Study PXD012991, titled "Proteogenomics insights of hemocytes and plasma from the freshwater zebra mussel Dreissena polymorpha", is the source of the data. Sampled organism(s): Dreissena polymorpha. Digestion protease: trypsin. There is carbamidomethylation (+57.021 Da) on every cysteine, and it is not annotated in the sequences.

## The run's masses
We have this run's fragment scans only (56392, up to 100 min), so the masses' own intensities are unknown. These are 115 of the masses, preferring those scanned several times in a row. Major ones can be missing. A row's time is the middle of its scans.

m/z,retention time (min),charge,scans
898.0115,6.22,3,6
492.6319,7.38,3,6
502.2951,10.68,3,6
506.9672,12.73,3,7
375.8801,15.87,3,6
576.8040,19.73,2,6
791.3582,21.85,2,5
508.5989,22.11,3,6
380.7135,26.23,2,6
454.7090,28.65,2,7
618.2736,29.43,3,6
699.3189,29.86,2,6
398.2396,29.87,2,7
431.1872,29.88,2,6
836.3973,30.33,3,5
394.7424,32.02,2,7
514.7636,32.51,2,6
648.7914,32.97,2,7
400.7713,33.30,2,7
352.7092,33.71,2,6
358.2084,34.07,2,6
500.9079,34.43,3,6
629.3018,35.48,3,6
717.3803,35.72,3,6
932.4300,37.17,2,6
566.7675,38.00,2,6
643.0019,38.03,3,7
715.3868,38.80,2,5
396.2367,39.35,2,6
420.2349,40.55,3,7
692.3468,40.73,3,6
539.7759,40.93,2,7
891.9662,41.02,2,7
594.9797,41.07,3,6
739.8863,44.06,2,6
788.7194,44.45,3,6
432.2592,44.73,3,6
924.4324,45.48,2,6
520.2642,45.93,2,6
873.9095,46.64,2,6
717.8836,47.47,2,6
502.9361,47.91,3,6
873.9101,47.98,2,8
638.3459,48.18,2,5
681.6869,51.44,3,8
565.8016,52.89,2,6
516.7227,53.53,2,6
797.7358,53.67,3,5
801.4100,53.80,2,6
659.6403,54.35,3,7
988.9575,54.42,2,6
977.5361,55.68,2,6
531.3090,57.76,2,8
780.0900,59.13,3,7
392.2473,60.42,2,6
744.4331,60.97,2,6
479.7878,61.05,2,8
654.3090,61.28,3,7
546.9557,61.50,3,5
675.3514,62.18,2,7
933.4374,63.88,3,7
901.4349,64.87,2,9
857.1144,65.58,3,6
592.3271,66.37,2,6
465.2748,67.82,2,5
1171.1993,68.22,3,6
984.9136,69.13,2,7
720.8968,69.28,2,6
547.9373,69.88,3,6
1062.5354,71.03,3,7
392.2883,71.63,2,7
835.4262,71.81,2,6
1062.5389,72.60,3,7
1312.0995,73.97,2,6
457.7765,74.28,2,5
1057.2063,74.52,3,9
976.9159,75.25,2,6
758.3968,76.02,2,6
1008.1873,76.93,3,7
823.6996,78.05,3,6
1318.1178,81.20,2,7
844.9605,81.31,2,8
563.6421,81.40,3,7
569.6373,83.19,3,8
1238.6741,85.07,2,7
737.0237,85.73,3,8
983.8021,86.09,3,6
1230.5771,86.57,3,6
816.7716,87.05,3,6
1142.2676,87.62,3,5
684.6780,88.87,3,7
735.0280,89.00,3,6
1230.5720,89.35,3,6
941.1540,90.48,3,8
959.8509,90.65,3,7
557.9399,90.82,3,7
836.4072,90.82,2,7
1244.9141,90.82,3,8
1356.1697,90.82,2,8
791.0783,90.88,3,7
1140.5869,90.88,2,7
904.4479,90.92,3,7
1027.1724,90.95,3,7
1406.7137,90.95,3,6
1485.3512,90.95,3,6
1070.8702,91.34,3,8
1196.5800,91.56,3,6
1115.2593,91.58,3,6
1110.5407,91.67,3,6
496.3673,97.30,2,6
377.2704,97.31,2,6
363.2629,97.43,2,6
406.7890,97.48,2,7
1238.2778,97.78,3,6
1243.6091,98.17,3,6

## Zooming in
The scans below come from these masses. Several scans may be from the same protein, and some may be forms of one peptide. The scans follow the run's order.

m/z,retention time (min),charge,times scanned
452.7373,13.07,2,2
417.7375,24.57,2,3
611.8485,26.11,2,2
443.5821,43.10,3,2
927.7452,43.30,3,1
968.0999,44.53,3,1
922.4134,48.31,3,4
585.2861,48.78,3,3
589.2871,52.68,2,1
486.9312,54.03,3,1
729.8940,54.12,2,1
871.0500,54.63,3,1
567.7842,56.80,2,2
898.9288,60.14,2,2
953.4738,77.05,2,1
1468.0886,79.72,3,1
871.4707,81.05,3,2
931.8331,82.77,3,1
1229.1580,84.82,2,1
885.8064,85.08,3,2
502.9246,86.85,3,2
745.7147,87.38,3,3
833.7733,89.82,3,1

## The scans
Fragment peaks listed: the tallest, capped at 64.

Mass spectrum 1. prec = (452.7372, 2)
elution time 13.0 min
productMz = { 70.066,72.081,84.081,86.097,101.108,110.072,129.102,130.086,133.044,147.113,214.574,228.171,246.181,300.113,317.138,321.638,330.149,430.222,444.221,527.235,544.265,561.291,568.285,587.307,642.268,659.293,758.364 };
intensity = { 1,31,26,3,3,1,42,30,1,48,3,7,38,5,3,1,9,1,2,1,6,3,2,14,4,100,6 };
Ion assignments: {"72.081": "imm. V", "84.081": "imm. K-NH3", "86.097": "imm. L/I", "101.108": "imm. K", "129.102": "y1-H2O+", "130.086": "y1-NH3+", "133.044": "a1+", "147.113": "y1+", "228.171": "y2-H2O+", "246.181": "y2+", "300.113": "b2-NH3+", "317.138": "b2+", "321.638": "b5-NH3++", "330.149": "b5++", "430.222": "b3+", "444.221": "prec-NH3++", "527.235": "b4-NH3+", "544.265": "b4+", "642.268": "b5-NH3+", "659.293": "b5+", "758.364": "b6+"}
Proposed peptide: CRLNDVK
How sure: strong
From: F-actin cross-linking protein (DPMN_090261, A0A9D4KXE1)

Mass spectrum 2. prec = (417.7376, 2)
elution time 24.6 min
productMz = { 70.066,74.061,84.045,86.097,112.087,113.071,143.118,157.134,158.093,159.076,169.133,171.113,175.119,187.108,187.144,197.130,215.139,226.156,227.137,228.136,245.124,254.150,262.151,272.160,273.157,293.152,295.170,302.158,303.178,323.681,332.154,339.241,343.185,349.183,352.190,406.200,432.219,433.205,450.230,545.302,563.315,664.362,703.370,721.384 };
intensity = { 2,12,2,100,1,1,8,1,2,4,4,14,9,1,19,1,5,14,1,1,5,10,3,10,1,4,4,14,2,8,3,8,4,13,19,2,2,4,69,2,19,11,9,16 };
Ion assignments: {"74.061": "imm. T", "86.097": "imm. L/I", "112.087": "imm. R-NH3", "143.118": "a2+", "158.093": "y1-NH3+", "159.076": "GT internal", "171.113": "b2+", "175.119": "y1+", "187.144": "TL-CO internal", "197.130": "TL-H2O internal", "215.139": "TL internal", "245.124": "y2-NH3+", "254.150": "b3-H2O+", "262.151": "y2+", "272.160": "b3+", "273.157": "y5-H2O++", "323.681": "y6-H2O++", "332.154": "y3-NH3+", "349.183": "y3+", "352.190": "y7-H2O++", "432.219": "y4-H2O+", "433.205": "y4-NH3+", "450.230": "y4+", "545.302": "y5-H2O+", "563.315": "y5+", "664.362": "y6+", "703.370": "y7-H2O+", "721.384": "y7+"}
Proposed peptide: LGTLTSSR
How sure: very strong
From: F-actin cross-linking protein (DPMN_090261, A0A9D4KXE1)

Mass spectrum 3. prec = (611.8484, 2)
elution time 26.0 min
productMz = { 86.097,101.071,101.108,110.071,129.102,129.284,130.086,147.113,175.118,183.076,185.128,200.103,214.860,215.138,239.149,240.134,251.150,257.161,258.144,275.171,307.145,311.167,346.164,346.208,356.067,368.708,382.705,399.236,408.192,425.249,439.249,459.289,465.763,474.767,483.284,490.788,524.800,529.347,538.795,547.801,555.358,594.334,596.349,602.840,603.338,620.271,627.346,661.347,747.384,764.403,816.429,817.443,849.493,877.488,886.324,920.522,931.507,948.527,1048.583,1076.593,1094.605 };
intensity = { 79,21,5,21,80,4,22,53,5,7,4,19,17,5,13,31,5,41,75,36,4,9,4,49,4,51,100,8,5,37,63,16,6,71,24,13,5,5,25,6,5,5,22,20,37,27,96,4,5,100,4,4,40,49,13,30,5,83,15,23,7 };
Ion assignments: {"86.097": "imm. L/I", "101.071": "imm. Q", "101.108": "imm. K", "110.071": "imm. H", "129.102": "y1-H2O+", "130.086": "y1-NH3+", "147.113": "y1+", "185.128": "LA internal", "200.103": "AQ internal", "215.138": "a2+", "251.150": "HL internal", "257.161": "y2-H2O+", "258.144": "y2-NH3+", "275.171": "y2+", "346.208": "y3+", "382.705": "b6++", "399.236": "b3+", "439.249": "b7++", "459.289": "y4+", "465.763": "b8-H2O++", "474.767": "b8++", "490.788": "y8++", "538.795": "b9++", "596.349": "y5+", "602.840": "prec-H2O++", "603.338": "prec-NH3++", "627.346": "b5+", "747.384": "b6-NH3+", "764.403": "b6+", "849.493": "a7+", "877.488": "b7+", "931.507": "b8-NH3+", "948.527": "b8+", "1048.583": "a9+", "1076.593": "b9+"}
Proposed peptide: LERLDHLAQK
How sure: very strong
From: F-actin cross-linking protein (DPMN_090261, A0A9D4KXE1)

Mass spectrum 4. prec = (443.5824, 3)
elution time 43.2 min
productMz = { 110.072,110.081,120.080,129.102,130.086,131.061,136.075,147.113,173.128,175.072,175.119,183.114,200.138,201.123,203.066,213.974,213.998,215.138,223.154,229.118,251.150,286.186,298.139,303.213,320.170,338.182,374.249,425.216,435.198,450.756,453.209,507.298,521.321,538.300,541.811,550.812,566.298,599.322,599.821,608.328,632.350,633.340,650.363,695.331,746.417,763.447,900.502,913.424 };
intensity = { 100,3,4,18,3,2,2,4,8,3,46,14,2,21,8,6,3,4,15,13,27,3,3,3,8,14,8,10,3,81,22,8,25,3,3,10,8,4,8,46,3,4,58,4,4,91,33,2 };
Ion assignments: {"110.072": "imm. H", "120.080": "imm. F", "175.072": "DS-CO internal", "175.119": "y1+", "200.138": "AK internal", "201.123": "a2+", "203.066": "DS internal", "223.154": "LH-CO internal", "229.118": "b2+", "251.150": "LH internal", "286.186": "y2-NH3+", "298.139": "b3-H2O+", "303.213": "y2+", "320.170": "SLH-H2O internal", "338.182": "SLH internal", "374.249": "y3+", "450.756": "y7++", "453.209": "DSLH internal", "507.298": "y8++", "521.321": "y4+", "538.300": "a5+", "541.811": "y9-H2O++", "550.812": "y9++", "566.298": "b5+", "599.322": "y10-H2O++", "599.821": "y10-NH3++", "608.328": "y10++", "632.350": "y5-H2O+", "633.340": "y5-NH3+", "650.363": "y5+", "746.417": "y6-NH3+", "763.447": "y6+", "900.502": "y7+"}
Proposed peptide: IDSLHLEFAKR
How sure: very strong
From: F-actin cross-linking protein (DPMN_090261, A0A9D4KXE1)

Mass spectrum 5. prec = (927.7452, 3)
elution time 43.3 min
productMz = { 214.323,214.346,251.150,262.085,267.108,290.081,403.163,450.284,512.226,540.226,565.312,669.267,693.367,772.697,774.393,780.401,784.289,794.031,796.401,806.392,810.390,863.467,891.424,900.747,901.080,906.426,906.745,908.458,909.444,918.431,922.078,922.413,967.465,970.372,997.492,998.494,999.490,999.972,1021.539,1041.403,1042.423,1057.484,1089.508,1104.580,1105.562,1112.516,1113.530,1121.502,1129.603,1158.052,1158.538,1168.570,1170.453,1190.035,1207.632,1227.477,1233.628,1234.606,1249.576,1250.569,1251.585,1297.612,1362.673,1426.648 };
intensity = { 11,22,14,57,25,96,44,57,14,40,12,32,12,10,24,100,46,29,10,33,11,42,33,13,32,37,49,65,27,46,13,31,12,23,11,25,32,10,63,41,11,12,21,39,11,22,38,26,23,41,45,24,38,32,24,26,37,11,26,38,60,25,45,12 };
Ion assignments: {"251.150": "IH internal", "262.085": "a2+", "267.108": "HE internal", "290.081": "b2+", "403.163": "b3+", "450.284": "y3+", "512.226": "a4+", "540.226": "b4+", "565.312": "y4+", "669.267": "b5+", "693.367": "y5+", "774.393": "y13-CH4SO++", "780.401": "y6+", "784.289": "b6+", "806.392": "y13++", "891.424": "y7-NH3+", "906.426": "y15++", "908.458": "y7+", "922.078": "prec-NH3+++", "922.413": "prec-NH3+++ isotope", "970.372": "b7+", "999.490": "y16++", "1021.539": "y8+", "1041.403": "b8+", "1089.508": "y18-CH4SO++", "1104.580": "y9-CH4SO+", "1112.516": "y18-H2O++", "1121.502": "y18++", "1168.570": "y9+", "1170.453": "b9+", "1190.035": "y19++", "1227.477": "b10+", "1233.628": "y10-CH4SO+", "1297.612": "y10+", "1426.648": "y11+"}
Proposed peptide: CEIHEDWAEGKEEM(ox)LQSQDFKR
How sure: very strong
From: F-actin cross-linking protein (DPMN_090261, A0A9D4KXE1)

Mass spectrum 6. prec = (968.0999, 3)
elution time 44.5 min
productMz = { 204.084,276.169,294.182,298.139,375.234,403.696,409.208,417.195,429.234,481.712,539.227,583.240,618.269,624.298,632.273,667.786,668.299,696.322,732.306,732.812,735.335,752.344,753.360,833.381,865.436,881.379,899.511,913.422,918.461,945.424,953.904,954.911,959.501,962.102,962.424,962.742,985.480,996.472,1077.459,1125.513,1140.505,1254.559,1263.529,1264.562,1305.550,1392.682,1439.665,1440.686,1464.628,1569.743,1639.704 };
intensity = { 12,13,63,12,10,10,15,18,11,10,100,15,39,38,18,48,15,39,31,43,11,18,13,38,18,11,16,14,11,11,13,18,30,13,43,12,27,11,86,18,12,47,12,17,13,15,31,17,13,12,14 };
Ion assignments: {"276.169": "y2-H2O+", "294.182": "y2+", "409.208": "y3+", "417.195": "b6++", "481.712": "b7++", "539.227": "b8++", "583.240": "b4+", "624.298": "y5+", "632.273": "b9++", "667.786": "b10++", "696.322": "b5+", "732.306": "b11++", "732.812": "b11++ isotope", "735.335": "y6-NH3+", "752.344": "y6+", "833.381": "b6+", "865.436": "y7+", "913.422": "y15++", "953.904": "b15++", "962.102": "prec-H2O+++", "962.424": "b7+", "996.472": "y8+", "1077.459": "b8+", "1125.513": "y9+", "1254.559": "y10+", "1263.529": "b9+", "1439.665": "y12+"}
Proposed peptide: HRCEIHEDWAEGKEEMLQSQDFK
How sure: very strong
From: F-actin cross-linking protein (DPMN_090261, A0A9D4KXE1)

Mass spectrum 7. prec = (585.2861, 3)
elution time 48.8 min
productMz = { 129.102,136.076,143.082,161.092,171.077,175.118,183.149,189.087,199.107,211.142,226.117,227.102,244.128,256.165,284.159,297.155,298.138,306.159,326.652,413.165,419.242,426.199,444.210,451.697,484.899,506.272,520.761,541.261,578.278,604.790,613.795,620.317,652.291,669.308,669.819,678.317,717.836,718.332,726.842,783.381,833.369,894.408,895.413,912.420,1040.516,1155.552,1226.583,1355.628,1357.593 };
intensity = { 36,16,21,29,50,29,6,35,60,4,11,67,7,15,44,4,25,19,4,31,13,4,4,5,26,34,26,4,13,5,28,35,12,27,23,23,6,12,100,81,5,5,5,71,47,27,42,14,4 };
Ion assignments: {"136.076": "imm. Y", "161.092": "a2+", "171.077": "b2-H2O+", "175.118": "y1+", "183.149": "LP-CO internal", "189.087": "b2+", "199.107": "PE-CO internal", "211.142": "LP internal", "227.102": "PE internal", "244.128": "DK internal", "284.159": "b3-H2O+", "298.138": "PEA internal", "306.159": "y2+", "413.165": "PEAD internal", "419.242": "y3+", "444.210": "EADK internal", "484.899": "y12+++", "506.272": "y4+", "520.761": "y8++", "541.261": "PEADK internal", "578.278": "y9++", "604.790": "y10-H2O++", "613.795": "y10++", "620.317": "y5+", "669.308": "y11-H2O++", "678.317": "y11++", "717.836": "y12-H2O++", "718.332": "y12-NH3++", "726.842": "y12++", "783.381": "y6+", "894.408": "y7-H2O+", "895.413": "y7-H2O+ isotope", "912.420": "y7+", "1040.516": "y8+", "1155.552": "y9+", "1226.583": "y10+", "1355.628": "y11+"}
Proposed peptide: STLPEADKEYNSIMR
How sure: very strong
From: F-actin cross-linking protein (DPMN_090261, A0A9D4KXE1)

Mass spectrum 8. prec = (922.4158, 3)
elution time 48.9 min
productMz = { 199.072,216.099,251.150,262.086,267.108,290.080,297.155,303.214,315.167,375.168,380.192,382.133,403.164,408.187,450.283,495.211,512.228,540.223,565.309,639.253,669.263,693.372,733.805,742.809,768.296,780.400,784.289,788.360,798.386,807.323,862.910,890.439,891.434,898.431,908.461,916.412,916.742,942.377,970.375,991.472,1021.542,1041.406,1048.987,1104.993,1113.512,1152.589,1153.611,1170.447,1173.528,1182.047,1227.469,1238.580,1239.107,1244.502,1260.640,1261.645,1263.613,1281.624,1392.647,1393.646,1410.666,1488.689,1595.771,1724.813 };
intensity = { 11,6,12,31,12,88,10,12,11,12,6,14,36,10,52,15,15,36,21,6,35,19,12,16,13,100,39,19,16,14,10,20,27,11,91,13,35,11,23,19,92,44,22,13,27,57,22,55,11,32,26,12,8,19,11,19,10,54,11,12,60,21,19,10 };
Compared with scan 5, the neutral mass is about 15.99 Da lighter. Shared peaks include that scan's b9+, b10+, y3+, y4+, y5+, y6+, y7+ and y8+. Moved by the same mass, divided by the ion's charge: that scan's y9+ to 1152.589, y10+ to 1281.624, y11+ to 1410.666, y13++ to 798.386, y15++ to 898.431.
Ion assignments: {"216.099": "QS internal", "251.150": "IH internal", "262.086": "a2+", "267.108": "HE internal", "290.080": "b2+", "297.155": "EGK-H2O internal", "303.214": "y2+", "315.167": "EGK internal", "375.168": "a3+", "380.192": "EIH internal", "382.133": "HED internal", "403.164": "b3+", "450.283": "y3+", "512.228": "a4+", "540.223": "b4+", "565.309": "y4+", "669.263": "b5+", "693.372": "y5+", "733.805": "b12-H2O++", "742.809": "b12++", "780.400": "y6+", "784.289": "b6+", "788.360": "y19+++", "798.386": "y13++", "807.323": "b13++", "862.910": "y14++", "890.439": "y7-H2O+", "891.434": "y7-NH3+", "898.431": "y15++", "908.461": "y7+", "916.412": "prec-H2O+++", "916.742": "prec-NH3+++", "942.377": "a7+", "970.375": "b7+", "991.472": "y16++", "1021.542": "y8+", "1041.406": "b8+", "1048.987": "y17++", "1104.993": "y18-NH3++", "1113.512": "y18++", "1152.589": "y9+", "1170.447": "b9+", "1173.528": "y19-NH3++", "1182.047": "y19++", "1227.469": "b10+", "1238.580": "y20++", "1263.613": "y10-H2O+", "1281.624": "y10+", "1392.647": "y11-H2O+", "1393.646": "y11-NH3+", "1410.666": "y11+", "1595.771": "y13+", "1724.813": "y14+"}
Proposed peptide: CEIHEDWAEGKEEMLQSQDFKR
How sure: very strong
From: F-actin cross-linking protein (DPMN_090261, A0A9D4KXE1)

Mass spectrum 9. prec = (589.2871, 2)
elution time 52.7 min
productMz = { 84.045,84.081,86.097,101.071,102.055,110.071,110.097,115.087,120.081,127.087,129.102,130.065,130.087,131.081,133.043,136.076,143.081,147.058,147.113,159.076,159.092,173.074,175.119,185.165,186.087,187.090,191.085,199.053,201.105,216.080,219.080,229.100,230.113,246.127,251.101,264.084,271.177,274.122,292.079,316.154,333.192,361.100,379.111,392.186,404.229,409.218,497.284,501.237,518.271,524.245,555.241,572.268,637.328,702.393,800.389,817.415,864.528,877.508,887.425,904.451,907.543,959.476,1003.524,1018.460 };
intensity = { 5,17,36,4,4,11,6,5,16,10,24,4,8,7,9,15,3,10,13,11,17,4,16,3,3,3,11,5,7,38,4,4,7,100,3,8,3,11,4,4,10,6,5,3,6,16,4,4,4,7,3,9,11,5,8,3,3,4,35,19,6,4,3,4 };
Ion assignments: {"84.081": "imm. K-NH3", "86.097": "imm. L/I", "129.102": "y1-H2O+", "130.087": "y1-NH3+", "147.058": "a1+", "147.113": "y1+", "159.092": "imm. W", "186.087": "AN internal", "246.127": "a2+", "274.122": "b2+", "333.192": "y2+", "404.229": "y3+", "409.218": "y7++", "518.271": "y4+", "702.393": "y6+", "800.389": "y7-NH3+", "817.415": "y7+", "887.425": "y8-NH3+", "904.451": "y8+", "1003.524": "y9+"}
Proposed peptide: (carb)-MVSDIANAWK
How sure: strong
From: F-actin cross-linking protein (DPMN_090261, A0A9D4KXE1)

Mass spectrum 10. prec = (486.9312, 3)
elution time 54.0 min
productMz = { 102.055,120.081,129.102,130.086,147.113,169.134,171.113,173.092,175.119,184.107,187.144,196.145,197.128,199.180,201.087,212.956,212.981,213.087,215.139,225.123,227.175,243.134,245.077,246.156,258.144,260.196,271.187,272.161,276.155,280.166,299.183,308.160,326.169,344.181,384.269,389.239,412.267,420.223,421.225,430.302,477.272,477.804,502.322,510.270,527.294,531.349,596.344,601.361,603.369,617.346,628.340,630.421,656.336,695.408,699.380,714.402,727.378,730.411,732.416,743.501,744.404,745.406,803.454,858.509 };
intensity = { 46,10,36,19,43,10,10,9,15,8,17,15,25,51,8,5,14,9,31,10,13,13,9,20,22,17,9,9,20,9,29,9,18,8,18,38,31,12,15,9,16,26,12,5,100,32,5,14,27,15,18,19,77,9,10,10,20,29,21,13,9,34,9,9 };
Ion assignments: {"102.055": "imm. E", "129.102": "y1-H2O+", "130.086": "y1-NH3+", "147.113": "y1+", "258.144": "y2-H2O+", "271.187": "a3+", "276.155": "y2+", "299.183": "b3+", "326.169": "ETI-H2O internal", "344.181": "ETI internal", "384.269": "a4+", "389.239": "y3+", "412.267": "b4+", "502.322": "y4+", "510.270": "b5-NH3+", "527.294": "b5+", "603.369": "y5+", "628.340": "a6+", "656.336": "b6+", "699.380": "a7+", "714.402": "y6-H2O+", "727.378": "b7+", "732.416": "y6+", "803.454": "y7+"}
Proposed peptide: RAALDEAETILEK
How sure: very strong
From: F-actin cross-linking protein (DPMN_090261, A0A9D4KXE1)

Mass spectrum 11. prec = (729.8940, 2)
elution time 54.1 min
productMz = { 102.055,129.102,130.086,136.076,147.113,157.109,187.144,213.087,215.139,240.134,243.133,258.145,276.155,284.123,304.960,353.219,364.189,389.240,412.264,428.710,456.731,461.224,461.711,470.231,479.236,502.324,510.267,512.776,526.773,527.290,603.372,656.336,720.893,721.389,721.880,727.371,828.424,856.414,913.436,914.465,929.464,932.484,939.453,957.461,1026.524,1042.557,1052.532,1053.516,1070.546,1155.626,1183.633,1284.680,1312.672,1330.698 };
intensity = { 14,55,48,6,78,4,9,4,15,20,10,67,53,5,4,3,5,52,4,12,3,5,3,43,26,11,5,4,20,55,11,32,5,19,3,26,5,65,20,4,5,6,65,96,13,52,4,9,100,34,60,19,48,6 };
The same neutral mass as scan 10, in a different charge state and at about the same time. Recurring here: scan 10's b5+, b6+, b7+, y1+, y2+, y3+, y4+ and y5+.
Ion assignments: {"102.055": "imm. E", "129.102": "y1-H2O+", "130.086": "y1-NH3+", "147.113": "y1+", "187.144": "TI-CO internal", "215.139": "TI internal", "243.133": "LE internal", "258.145": "y2-H2O+", "276.155": "y2+", "364.189": "b7++", "389.240": "y3+", "412.264": "b4+", "428.710": "b8++", "470.231": "b9-H2O++", "479.236": "b9++", "502.324": "y4+", "510.267": "b5-NH3+", "526.773": "b10-H2O++", "527.290": "b5+", "603.372": "y5+", "656.336": "b6+", "720.893": "prec-H2O++", "727.371": "b7+", "828.424": "a8+", "856.414": "b8+", "929.464": "a9+", "932.484": "y8+", "939.453": "b9-H2O+", "957.461": "b9+", "1042.557": "a10+", "1052.532": "b10-H2O+", "1053.516": "b10-NH3+", "1070.546": "b10+", "1183.633": "b11+", "1284.680": "a12+", "1312.672": "b12+"}
Proposed peptide: RAALDEAETILEK
How sure: very strong
From: F-actin cross-linking protein (DPMN_090261, A0A9D4KXE1)

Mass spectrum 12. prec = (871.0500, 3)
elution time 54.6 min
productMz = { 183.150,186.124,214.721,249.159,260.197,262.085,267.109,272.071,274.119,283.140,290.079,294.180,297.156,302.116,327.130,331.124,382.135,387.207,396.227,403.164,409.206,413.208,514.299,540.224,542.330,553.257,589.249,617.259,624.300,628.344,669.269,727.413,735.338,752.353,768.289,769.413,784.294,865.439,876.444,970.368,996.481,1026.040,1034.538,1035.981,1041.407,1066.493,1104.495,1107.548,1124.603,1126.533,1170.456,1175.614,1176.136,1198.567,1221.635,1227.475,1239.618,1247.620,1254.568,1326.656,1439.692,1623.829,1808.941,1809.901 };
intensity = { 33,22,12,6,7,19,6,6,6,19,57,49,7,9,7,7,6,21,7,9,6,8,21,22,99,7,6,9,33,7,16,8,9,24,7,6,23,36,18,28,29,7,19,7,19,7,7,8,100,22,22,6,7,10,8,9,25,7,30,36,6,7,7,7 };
Ion assignments: {"186.124": "GK internal", "262.085": "a2+", "267.109": "HE internal", "272.071": "b2-H2O+", "290.079": "b2+", "294.180": "y2+", "331.124": "SQD internal", "382.135": "HED internal", "403.164": "b3+", "409.206": "y3+", "540.224": "b4+", "624.300": "y5+", "669.269": "b5+", "735.338": "y6-NH3+", "752.353": "y6+", "784.294": "b6+", "865.439": "y7+", "970.368": "b7+", "996.481": "y8+", "1041.407": "b8+", "1170.456": "b9+", "1227.475": "b10+", "1254.568": "y10+", "1439.692": "y12+"}
Proposed peptide: CEIHEDWAEGKEEMLQSQDFK via the M+2 peak
How sure: very strong
From: F-actin cross-linking protein (DPMN_090261, A0A9D4KXE1)

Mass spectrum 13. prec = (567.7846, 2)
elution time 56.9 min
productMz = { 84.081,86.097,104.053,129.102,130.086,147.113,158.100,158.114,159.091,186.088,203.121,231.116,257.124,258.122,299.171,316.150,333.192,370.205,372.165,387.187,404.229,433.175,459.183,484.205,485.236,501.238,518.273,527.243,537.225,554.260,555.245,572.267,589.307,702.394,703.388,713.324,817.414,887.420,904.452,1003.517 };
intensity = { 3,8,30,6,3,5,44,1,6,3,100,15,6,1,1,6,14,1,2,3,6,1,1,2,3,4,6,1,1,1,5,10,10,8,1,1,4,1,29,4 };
Relative to scan 9, the neutral mass is about 43.01 Da lighter. The peaks in common include scan 9's y1+, y2+, y3+, y4+, y6+, y7+, y8+ and y9+. Shifted by that mass: that scan's b2+ to 231.116.
Ion assignments: {"84.081": "imm. K-NH3", "86.097": "imm. L/I", "104.053": "imm. M", "129.102": "y1-H2O+", "130.086": "y1-NH3+", "147.113": "y1+", "159.091": "imm. W", "186.088": "AN internal", "203.121": "a2+", "231.116": "b2+", "257.124": "ANA internal", "258.122": "AW internal", "299.171": "IAN internal", "316.150": "SDI internal", "333.192": "y2+", "372.165": "NAW internal", "387.187": "SDIA internal", "404.229": "y3+", "433.175": "b4+", "518.273": "y4+", "589.307": "y5+", "702.394": "y6+", "713.324": "b7-H2O+", "817.414": "y7+", "887.420": "y8-NH3+", "904.452": "y8+", "1003.517": "y9+"}
Proposed peptide: MVSDIANAWK
How sure: very strong
From: F-actin cross-linking protein (DPMN_090261, A0A9D4KXE1)

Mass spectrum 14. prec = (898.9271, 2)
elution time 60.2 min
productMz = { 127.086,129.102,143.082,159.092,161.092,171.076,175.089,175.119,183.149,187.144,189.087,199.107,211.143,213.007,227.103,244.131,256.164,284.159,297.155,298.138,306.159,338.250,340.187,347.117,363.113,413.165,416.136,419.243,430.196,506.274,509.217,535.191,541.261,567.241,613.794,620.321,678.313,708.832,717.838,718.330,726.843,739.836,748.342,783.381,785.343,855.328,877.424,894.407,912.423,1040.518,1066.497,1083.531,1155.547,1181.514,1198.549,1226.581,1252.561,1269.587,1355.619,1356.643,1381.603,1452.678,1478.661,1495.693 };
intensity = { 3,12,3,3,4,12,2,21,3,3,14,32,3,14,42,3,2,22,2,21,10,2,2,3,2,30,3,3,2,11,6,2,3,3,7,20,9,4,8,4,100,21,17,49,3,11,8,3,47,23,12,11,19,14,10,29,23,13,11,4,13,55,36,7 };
Ion assignments: none made
Proposed peptide: no reliable match

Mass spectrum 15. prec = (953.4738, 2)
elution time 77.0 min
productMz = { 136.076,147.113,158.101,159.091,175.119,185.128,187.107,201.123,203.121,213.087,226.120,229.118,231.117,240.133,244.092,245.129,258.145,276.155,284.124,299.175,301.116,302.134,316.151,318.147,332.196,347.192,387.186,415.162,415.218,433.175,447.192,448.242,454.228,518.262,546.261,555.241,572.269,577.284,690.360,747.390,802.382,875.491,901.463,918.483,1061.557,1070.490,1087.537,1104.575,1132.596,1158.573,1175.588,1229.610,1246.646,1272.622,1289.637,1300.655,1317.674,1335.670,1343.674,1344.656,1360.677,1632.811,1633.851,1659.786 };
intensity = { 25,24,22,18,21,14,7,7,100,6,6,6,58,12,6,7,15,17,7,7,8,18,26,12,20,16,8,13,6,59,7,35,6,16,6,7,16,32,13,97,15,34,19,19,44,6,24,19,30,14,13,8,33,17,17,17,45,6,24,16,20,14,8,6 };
Relative to scan 13, this peptide measures about 771.38 Da heavier. Shared peaks include scan 13's b2+, b4+ and y1+. Shifted by that mass: that scan's y2+ to 1104.575 (y9+ here), y3+ to 1175.588 (y10+ here), y4+ to 1289.637 (y11+ here), y5+ to 1360.677 (y12+ here).
Ion assignments: {"147.113": "y1+", "159.091": "imm. W", "185.128": "IA internal", "187.107": "VS internal", "201.123": "DI-CO internal", "203.121": "a2+", "229.118": "DI internal", "231.117": "b2+", "258.145": "y2-H2O+", "276.155": "y2+", "284.124": "VSD-H2O internal", "302.134": "VSD internal", "316.151": "SDI internal", "318.147": "b3+", "347.192": "y3+", "387.186": "SDIA internal", "415.162": "b4-H2O+", "415.218": "VSDI internal", "433.175": "b4+", "448.242": "y4+", "518.262": "a5+", "546.261": "b5+", "577.284": "y5+", "690.360": "y6+", "747.390": "y7+", "802.382": "b8+", "901.463": "y8-NH3+", "918.483": "y8+", "1087.537": "y9-NH3+", "1104.575": "y9+", "1158.573": "y10-NH3+", "1175.588": "y10+", "1272.622": "y11-NH3+", "1289.637": "y11+", "1343.674": "y12-NH3+", "1360.677": "y12+"}
Proposed peptide: MVSDIANAWK(carb)GLETAEK
How sure: strong
From: F-actin cross-linking protein (DPMN_090261, A0A9D4KXE1)

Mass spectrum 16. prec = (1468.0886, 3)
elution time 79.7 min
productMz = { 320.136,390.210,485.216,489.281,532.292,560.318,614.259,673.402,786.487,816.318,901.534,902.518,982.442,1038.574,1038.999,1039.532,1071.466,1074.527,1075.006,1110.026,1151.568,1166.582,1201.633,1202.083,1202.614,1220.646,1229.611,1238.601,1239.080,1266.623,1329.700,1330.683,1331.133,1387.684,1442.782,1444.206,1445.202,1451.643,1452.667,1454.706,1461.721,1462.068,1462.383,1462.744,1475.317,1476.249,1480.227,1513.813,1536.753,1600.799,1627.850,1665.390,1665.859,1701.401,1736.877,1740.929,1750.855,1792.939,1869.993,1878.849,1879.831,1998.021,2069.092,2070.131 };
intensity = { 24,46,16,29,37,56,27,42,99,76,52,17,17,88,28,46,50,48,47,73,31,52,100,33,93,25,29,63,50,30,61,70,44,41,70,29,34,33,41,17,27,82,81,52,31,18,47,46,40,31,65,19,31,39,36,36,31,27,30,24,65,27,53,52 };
Ion assignments: {"320.136": "b3-H2O+", "390.210": "y3+", "485.216": "b4+", "489.281": "y4+", "560.318": "y5+", "614.259": "b5+", "673.402": "y6+", "786.487": "y7+", "816.318": "b7+", "982.442": "b17++", "1038.574": "y9+", "1038.999": "b18++", "1071.466": "b10+", "1074.527": "b19++", "1110.026": "b20++", "1166.582": "b21++", "1201.633": "y10+", "1202.083": "b22++", "1266.623": "b23++", "1329.700": "y11+", "1331.133": "b24++", "1387.684": "b25++", "1442.782": "y12+", "1451.643": "b13+", "1461.721": "prec-H2O+++", "1462.068": "prec-NH3+++", "1480.227": "b27++", "1513.813": "y13+", "1536.753": "b28++", "1600.799": "b29++", "1627.850": "y14+", "1665.859": "y29++", "1701.401": "y30++", "1736.877": "y31++", "1740.929": "y15+", "1750.855": "b31++", "1869.993": "y16+", "1998.021": "b36-NH3++"}
Proposed peptide: HEAFESDLAAHQDRVEQIAAIAQ(deam)ELNALQYHDILAVNTR via the M+1 peak
How sure: weak
Also possible: HEAFESDLAAHQDRVEQIAAIAQELNALQYHDILAVNTR via the M+2 peak (very weak)
A deamidated peptide is hard to tell from a heavier isotope of the unmodified one.
From: F-actin cross-linking protein (DPMN_090261, A0A9D4KXE1)

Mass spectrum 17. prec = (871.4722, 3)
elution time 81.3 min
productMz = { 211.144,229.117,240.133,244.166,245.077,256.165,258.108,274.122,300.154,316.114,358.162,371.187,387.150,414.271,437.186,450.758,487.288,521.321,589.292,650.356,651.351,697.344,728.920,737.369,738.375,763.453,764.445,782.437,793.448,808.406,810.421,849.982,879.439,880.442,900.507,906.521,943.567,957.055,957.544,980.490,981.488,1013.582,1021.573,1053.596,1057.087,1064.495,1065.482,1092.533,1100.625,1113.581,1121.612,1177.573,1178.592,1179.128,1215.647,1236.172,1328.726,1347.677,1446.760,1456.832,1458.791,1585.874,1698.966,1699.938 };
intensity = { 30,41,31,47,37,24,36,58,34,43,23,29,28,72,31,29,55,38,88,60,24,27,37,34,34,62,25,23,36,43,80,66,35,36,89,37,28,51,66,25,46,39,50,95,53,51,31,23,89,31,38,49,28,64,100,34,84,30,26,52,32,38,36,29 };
Compared with scan 4, this peptide measures about 1283.67 Da heavier. The peaks in common include scan 4's y4+, y5+, y6+, y7+ and y7++.
Ion assignments: {"229.117": "LD internal", "245.077": "DE internal", "256.165": "b3+", "300.154": "ALD internal", "316.114": "DEA internal", "358.162": "LDE internal", "371.187": "b4+", "450.758": "y7++", "521.321": "y4+", "650.356": "y5+", "728.920": "y12++", "763.453": "y6+", "793.448": "y13++", "849.982": "y14++", "900.507": "y7+", "906.521": "y15++", "957.055": "y16++", "1013.582": "y8+", "1021.573": "y17++", "1057.087": "y18++", "1100.625": "y9+", "1121.612": "y19++", "1179.128": "y20++", "1215.647": "y10+", "1328.726": "y11+", "1456.832": "y12+", "1585.874": "y13+", "1698.966": "y14+"}
Proposed peptide: AALDEAETILEKIDSLHLEFAKR
How sure: very strong
From: F-actin cross-linking protein (DPMN_090261, A0A9D4KXE1)

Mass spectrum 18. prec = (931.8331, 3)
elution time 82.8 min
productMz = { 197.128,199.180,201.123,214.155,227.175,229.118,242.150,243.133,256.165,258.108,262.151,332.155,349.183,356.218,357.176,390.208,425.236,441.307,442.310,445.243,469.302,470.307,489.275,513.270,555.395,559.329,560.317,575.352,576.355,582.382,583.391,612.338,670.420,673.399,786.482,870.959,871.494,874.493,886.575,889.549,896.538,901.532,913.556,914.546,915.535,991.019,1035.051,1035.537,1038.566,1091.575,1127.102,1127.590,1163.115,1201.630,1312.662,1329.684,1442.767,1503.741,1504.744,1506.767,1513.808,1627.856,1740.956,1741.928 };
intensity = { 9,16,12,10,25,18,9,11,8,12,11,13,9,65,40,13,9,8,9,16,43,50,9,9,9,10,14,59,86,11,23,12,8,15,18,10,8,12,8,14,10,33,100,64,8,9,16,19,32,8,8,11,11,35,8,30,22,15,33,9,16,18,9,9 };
Ion assignments: {"201.123": "a2+", "229.118": "b2+", "256.165": "IAA internal", "357.176": "b3+", "390.208": "y3+", "489.275": "y4+", "560.317": "y5+", "612.338": "b6+", "673.399": "y6+", "786.482": "y7+", "870.959": "y15++", "991.019": "y17-NH3++", "1035.051": "y18++", "1035.537": "b10-H2O+", "1038.566": "y9+", "1091.575": "y19++", "1127.102": "y20++", "1201.630": "y10+", "1312.662": "y11-NH3+", "1329.684": "y11+", "1442.767": "y12+", "1513.808": "y13+", "1627.856": "y14+", "1740.956": "y15+"}
Proposed peptide: VEQIAAIAQELNALQYHDILAVNTR
How sure: very strong
From: F-actin cross-linking protein (DPMN_090261, A0A9D4KXE1)

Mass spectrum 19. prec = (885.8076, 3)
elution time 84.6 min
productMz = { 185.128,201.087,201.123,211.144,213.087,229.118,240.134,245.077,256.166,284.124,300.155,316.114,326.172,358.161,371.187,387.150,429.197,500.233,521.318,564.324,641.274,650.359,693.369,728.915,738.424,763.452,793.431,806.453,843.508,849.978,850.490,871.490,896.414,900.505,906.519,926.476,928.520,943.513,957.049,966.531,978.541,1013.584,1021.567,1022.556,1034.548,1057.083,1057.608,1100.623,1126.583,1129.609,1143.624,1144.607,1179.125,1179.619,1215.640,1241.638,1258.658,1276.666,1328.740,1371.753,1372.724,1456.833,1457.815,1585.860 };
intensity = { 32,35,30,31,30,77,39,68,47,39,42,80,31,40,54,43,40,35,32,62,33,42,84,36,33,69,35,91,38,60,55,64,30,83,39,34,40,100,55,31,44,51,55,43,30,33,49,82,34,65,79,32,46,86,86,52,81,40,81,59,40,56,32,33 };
Ion assignments: none made
Proposed peptide: unidentified

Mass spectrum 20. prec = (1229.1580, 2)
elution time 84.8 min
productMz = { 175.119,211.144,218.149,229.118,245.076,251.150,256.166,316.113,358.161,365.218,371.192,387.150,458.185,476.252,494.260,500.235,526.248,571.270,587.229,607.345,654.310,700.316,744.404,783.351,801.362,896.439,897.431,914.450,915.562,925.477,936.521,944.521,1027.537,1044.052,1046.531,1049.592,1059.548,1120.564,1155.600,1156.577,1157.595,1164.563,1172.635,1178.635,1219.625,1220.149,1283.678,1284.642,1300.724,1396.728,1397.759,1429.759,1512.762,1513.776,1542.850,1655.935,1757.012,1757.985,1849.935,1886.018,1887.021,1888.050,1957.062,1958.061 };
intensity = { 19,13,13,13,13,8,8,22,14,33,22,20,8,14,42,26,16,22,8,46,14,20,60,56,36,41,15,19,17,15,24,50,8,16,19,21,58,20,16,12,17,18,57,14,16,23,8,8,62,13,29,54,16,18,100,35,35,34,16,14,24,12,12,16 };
Ion assignments: {"218.149": "y2+", "229.118": "LD internal", "245.076": "DE internal", "251.150": "LH internal", "256.166": "b3+", "316.113": "DEA internal", "358.161": "LDE internal", "365.218": "y3+", "371.192": "b4+", "476.252": "y4-H2O+", "494.260": "y4+", "500.235": "b5+", "571.270": "b6+", "607.345": "y5+", "700.316": "b7+", "744.404": "y6+", "783.351": "b8-H2O+", "801.362": "b8+", "896.439": "b9-H2O+", "914.450": "b9+", "925.477": "b17++", "944.521": "y8+", "1027.537": "b10+", "1046.531": "b19++", "1059.548": "y9+", "1155.600": "b21++", "1156.577": "b11+", "1172.635": "y10+", "1220.149": "prec-NH3++", "1300.724": "y11+", "1397.759": "b13+", "1429.759": "y12+", "1512.762": "b14+", "1513.776": "b14+ isotope", "1542.850": "y13+", "1655.935": "y14+", "1849.935": "b17+", "1886.018": "y16+", "1887.021": "y16+ isotope", "1957.062": "y17+", "1958.061": "y17+ isotope"}
Proposed peptide: AALDEAETILEKIDSLHLEFAK via the M+1 peak
How sure: very strong
From: F-actin cross-linking protein (DPMN_090261, A0A9D4KXE1)

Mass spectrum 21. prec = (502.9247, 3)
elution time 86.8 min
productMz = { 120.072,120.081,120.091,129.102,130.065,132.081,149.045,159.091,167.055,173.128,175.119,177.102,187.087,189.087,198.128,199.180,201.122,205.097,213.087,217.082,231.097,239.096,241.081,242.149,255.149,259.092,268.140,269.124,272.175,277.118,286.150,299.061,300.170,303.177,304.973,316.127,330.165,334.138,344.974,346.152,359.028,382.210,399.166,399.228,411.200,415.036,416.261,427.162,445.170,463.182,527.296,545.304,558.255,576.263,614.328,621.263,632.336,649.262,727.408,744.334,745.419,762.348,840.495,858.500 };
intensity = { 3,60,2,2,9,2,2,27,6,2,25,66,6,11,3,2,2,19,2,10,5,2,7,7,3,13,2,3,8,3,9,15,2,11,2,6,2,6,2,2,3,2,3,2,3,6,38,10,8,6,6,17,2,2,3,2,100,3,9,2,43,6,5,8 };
Ion assignments: {"120.081": "imm. F", "159.091": "imm. W", "173.128": "LS-CO internal", "175.119": "y1+", "177.102": "a2+", "187.087": "b2-H2O+", "189.087": "SE-CO internal", "201.122": "LS internal", "205.097": "b2+", "217.082": "SE internal", "231.097": "EE-CO internal", "241.081": "EE-H2O internal", "242.149": "LQ internal", "259.092": "EE internal", "272.175": "WL-CO internal", "277.118": "FE internal", "286.150": "y2-NH3+", "300.170": "WL internal", "303.177": "y2+", "316.127": "b3-H2O+", "330.165": "LSE internal", "334.138": "b3+", "416.261": "y3+", "445.170": "b4-H2O+", "463.182": "b4+", "527.296": "y4-H2O+", "545.304": "y4+", "558.255": "EEWL internal", "614.328": "y5-H2O+", "621.263": "a5+", "632.336": "y5+", "649.262": "b5+", "727.408": "y6-H2O+", "744.334": "b6-H2O+", "745.419": "y6+", "762.348": "b6+", "840.495": "y7-H2O+", "858.500": "y7+"}
Proposed peptide: GFEEWLLSELQR
How sure: very strong
From: F-actin cross-linking protein (DPMN_090261, A0A9D4KXE1)

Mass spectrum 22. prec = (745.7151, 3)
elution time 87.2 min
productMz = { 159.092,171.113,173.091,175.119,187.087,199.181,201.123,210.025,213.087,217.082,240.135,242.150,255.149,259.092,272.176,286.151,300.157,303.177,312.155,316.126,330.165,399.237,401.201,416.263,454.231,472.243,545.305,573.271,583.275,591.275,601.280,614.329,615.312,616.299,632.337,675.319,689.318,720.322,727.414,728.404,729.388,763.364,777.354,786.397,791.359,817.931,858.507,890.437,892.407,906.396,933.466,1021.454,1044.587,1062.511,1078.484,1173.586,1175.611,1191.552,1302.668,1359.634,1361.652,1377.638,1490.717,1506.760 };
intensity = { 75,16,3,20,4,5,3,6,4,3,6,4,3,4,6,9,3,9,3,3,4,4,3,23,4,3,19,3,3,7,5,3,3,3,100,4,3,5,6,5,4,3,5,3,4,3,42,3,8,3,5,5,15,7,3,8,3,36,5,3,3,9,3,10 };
Against scan 21, this peptide measures about 728.37 Da heavier. The peaks in common include scan 21's y1+, y2+, y3+, y4+, y5+ and y7+. Shifted by that mass: that scan's b2+ to 933.466 (b9+ here), b3+ to 1062.511 (b10+ here), b4+ to 1191.552 (b11+ here), b5+ to 1377.638 (b12+ here), b6+ to 1490.717 (b13+ here).
Ion assignments: {"159.092": "imm. W", "171.113": "b2+", "173.091": "TA internal", "175.119": "y1+", "201.123": "LS internal", "217.082": "SE internal", "242.150": "LQ internal", "259.092": "EE internal", "286.151": "y2-NH3+", "300.157": "b3+", "303.177": "y2+", "312.155": "LSE-H2O internal", "330.165": "LSE internal", "399.237": "y3-NH3+", "401.201": "b4+", "416.263": "y3+", "454.231": "b5-H2O+", "472.243": "b5+", "545.305": "y4+", "583.275": "b6-H2O+", "601.280": "b6+", "614.329": "y5-H2O+", "615.312": "y5-NH3+", "632.337": "y5+", "689.318": "b12++", "727.414": "y6-H2O+", "786.397": "b8+", "817.931": "y13++", "858.507": "y7+", "933.466": "b9+", "1044.587": "y8+", "1062.511": "b10+", "1191.552": "b11+", "1302.668": "y10+", "1359.634": "b12-H2O+", "1377.638": "b12+", "1490.717": "b13+", "1506.760": "y12+"}
Proposed peptide: GLETAEKGFEEWLLSELQR
How sure: very strong
From: F-actin cross-linking protein (DPMN_090261, A0A9D4KXE1)

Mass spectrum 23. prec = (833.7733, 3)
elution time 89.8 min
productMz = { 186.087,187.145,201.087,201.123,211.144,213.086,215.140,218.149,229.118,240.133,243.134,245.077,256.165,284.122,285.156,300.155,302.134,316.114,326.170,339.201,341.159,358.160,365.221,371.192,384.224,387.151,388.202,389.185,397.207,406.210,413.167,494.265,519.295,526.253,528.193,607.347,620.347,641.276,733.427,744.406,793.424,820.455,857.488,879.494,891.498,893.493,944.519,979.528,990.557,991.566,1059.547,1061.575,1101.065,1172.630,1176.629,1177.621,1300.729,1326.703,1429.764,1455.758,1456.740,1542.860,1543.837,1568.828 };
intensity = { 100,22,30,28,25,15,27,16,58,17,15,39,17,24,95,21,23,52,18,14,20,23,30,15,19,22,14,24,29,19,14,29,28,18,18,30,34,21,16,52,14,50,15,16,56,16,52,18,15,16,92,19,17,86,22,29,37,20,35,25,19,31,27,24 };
Ion assignments: none made
Proposed peptide: none found

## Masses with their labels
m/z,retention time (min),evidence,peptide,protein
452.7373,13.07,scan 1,CRLNDVK,F-actin cross-linking protein (A0A9D4KXE1)
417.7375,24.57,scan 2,LGTLTSSR,F-actin cross-linking protein (A0A9D4KXE1)
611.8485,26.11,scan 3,LERLDHLAQK,F-actin cross-linking protein (A0A9D4KXE1)
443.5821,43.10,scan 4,IDSLHLEFAKR,F-actin cross-linking protein (A0A9D4KXE1)
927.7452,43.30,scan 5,CEIHEDWAEGKEEM(ox)LQSQDFKR,F-actin cross-linking protein (A0A9D4KXE1)
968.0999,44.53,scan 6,HRCEIHEDWAEGKEEMLQSQDFK,F-actin cross-linking protein (A0A9D4KXE1)
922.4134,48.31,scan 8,CEIHEDWAEGKEEMLQSQDFKR,F-actin cross-linking protein (A0A9D4KXE1)
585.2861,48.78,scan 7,STLPEADKEYNSIMR,F-actin cross-linking protein (A0A9D4KXE1)
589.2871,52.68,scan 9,(carb)-MVSDIANAWK,F-actin cross-linking protein (A0A9D4KXE1)
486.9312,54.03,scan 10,RAALDEAETILEK,F-actin cross-linking protein (A0A9D4KXE1)
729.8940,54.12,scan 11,RAALDEAETILEK,F-actin cross-linking protein (A0A9D4KXE1)
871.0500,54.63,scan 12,CEIHEDWAEGKEEMLQSQDFK via the M+2 peak,F-actin cross-linking protein (A0A9D4KXE1)
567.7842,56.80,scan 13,MVSDIANAWK,F-actin cross-linking protein (A0A9D4KXE1)
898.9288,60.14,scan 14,unknown,-
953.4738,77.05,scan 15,MVSDIANAWK(carb)GLETAEK,F-actin cross-linking protein (A0A9D4KXE1)
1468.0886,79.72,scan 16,HEAFESDLAAHQDRVEQIAAIAQ(deam)ELNALQYHDILAVNTR via the M+1 peak (uncertain),F-actin cross-linking protein (A0A9D4KXE1)
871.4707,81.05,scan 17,AALDEAETILEKIDSLHLEFAKR,F-actin cross-linking protein (A0A9D4KXE1)
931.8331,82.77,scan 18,VEQIAAIAQELNALQYHDILAVNTR,F-actin cross-linking protein (A0A9D4KXE1)
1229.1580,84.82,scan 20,AALDEAETILEKIDSLHLEFAK via the M+1 peak,F-actin cross-linking protein (A0A9D4KXE1)
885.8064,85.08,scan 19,unknown,-
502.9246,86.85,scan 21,GFEEWLLSELQR,F-actin cross-linking protein (A0A9D4KXE1)
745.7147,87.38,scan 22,GLETAEKGFEEWLLSELQR,F-actin cross-linking protein (A0A9D4KXE1)
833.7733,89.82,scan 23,unknown,-

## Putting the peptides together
- Scans 1, 2, 3, 4, 5, 6, 7, 8, 9, 10, 11, 12, 13, 15, 16, 17, 18, 20, 21 and 22: 17 peptides of F-actin cross-linking protein (DPMN_090261, A0A9D4KXE1). These scans cover residues 359-397, 400-430, 436-474, 485-516 and 555-569 of its 927 residues.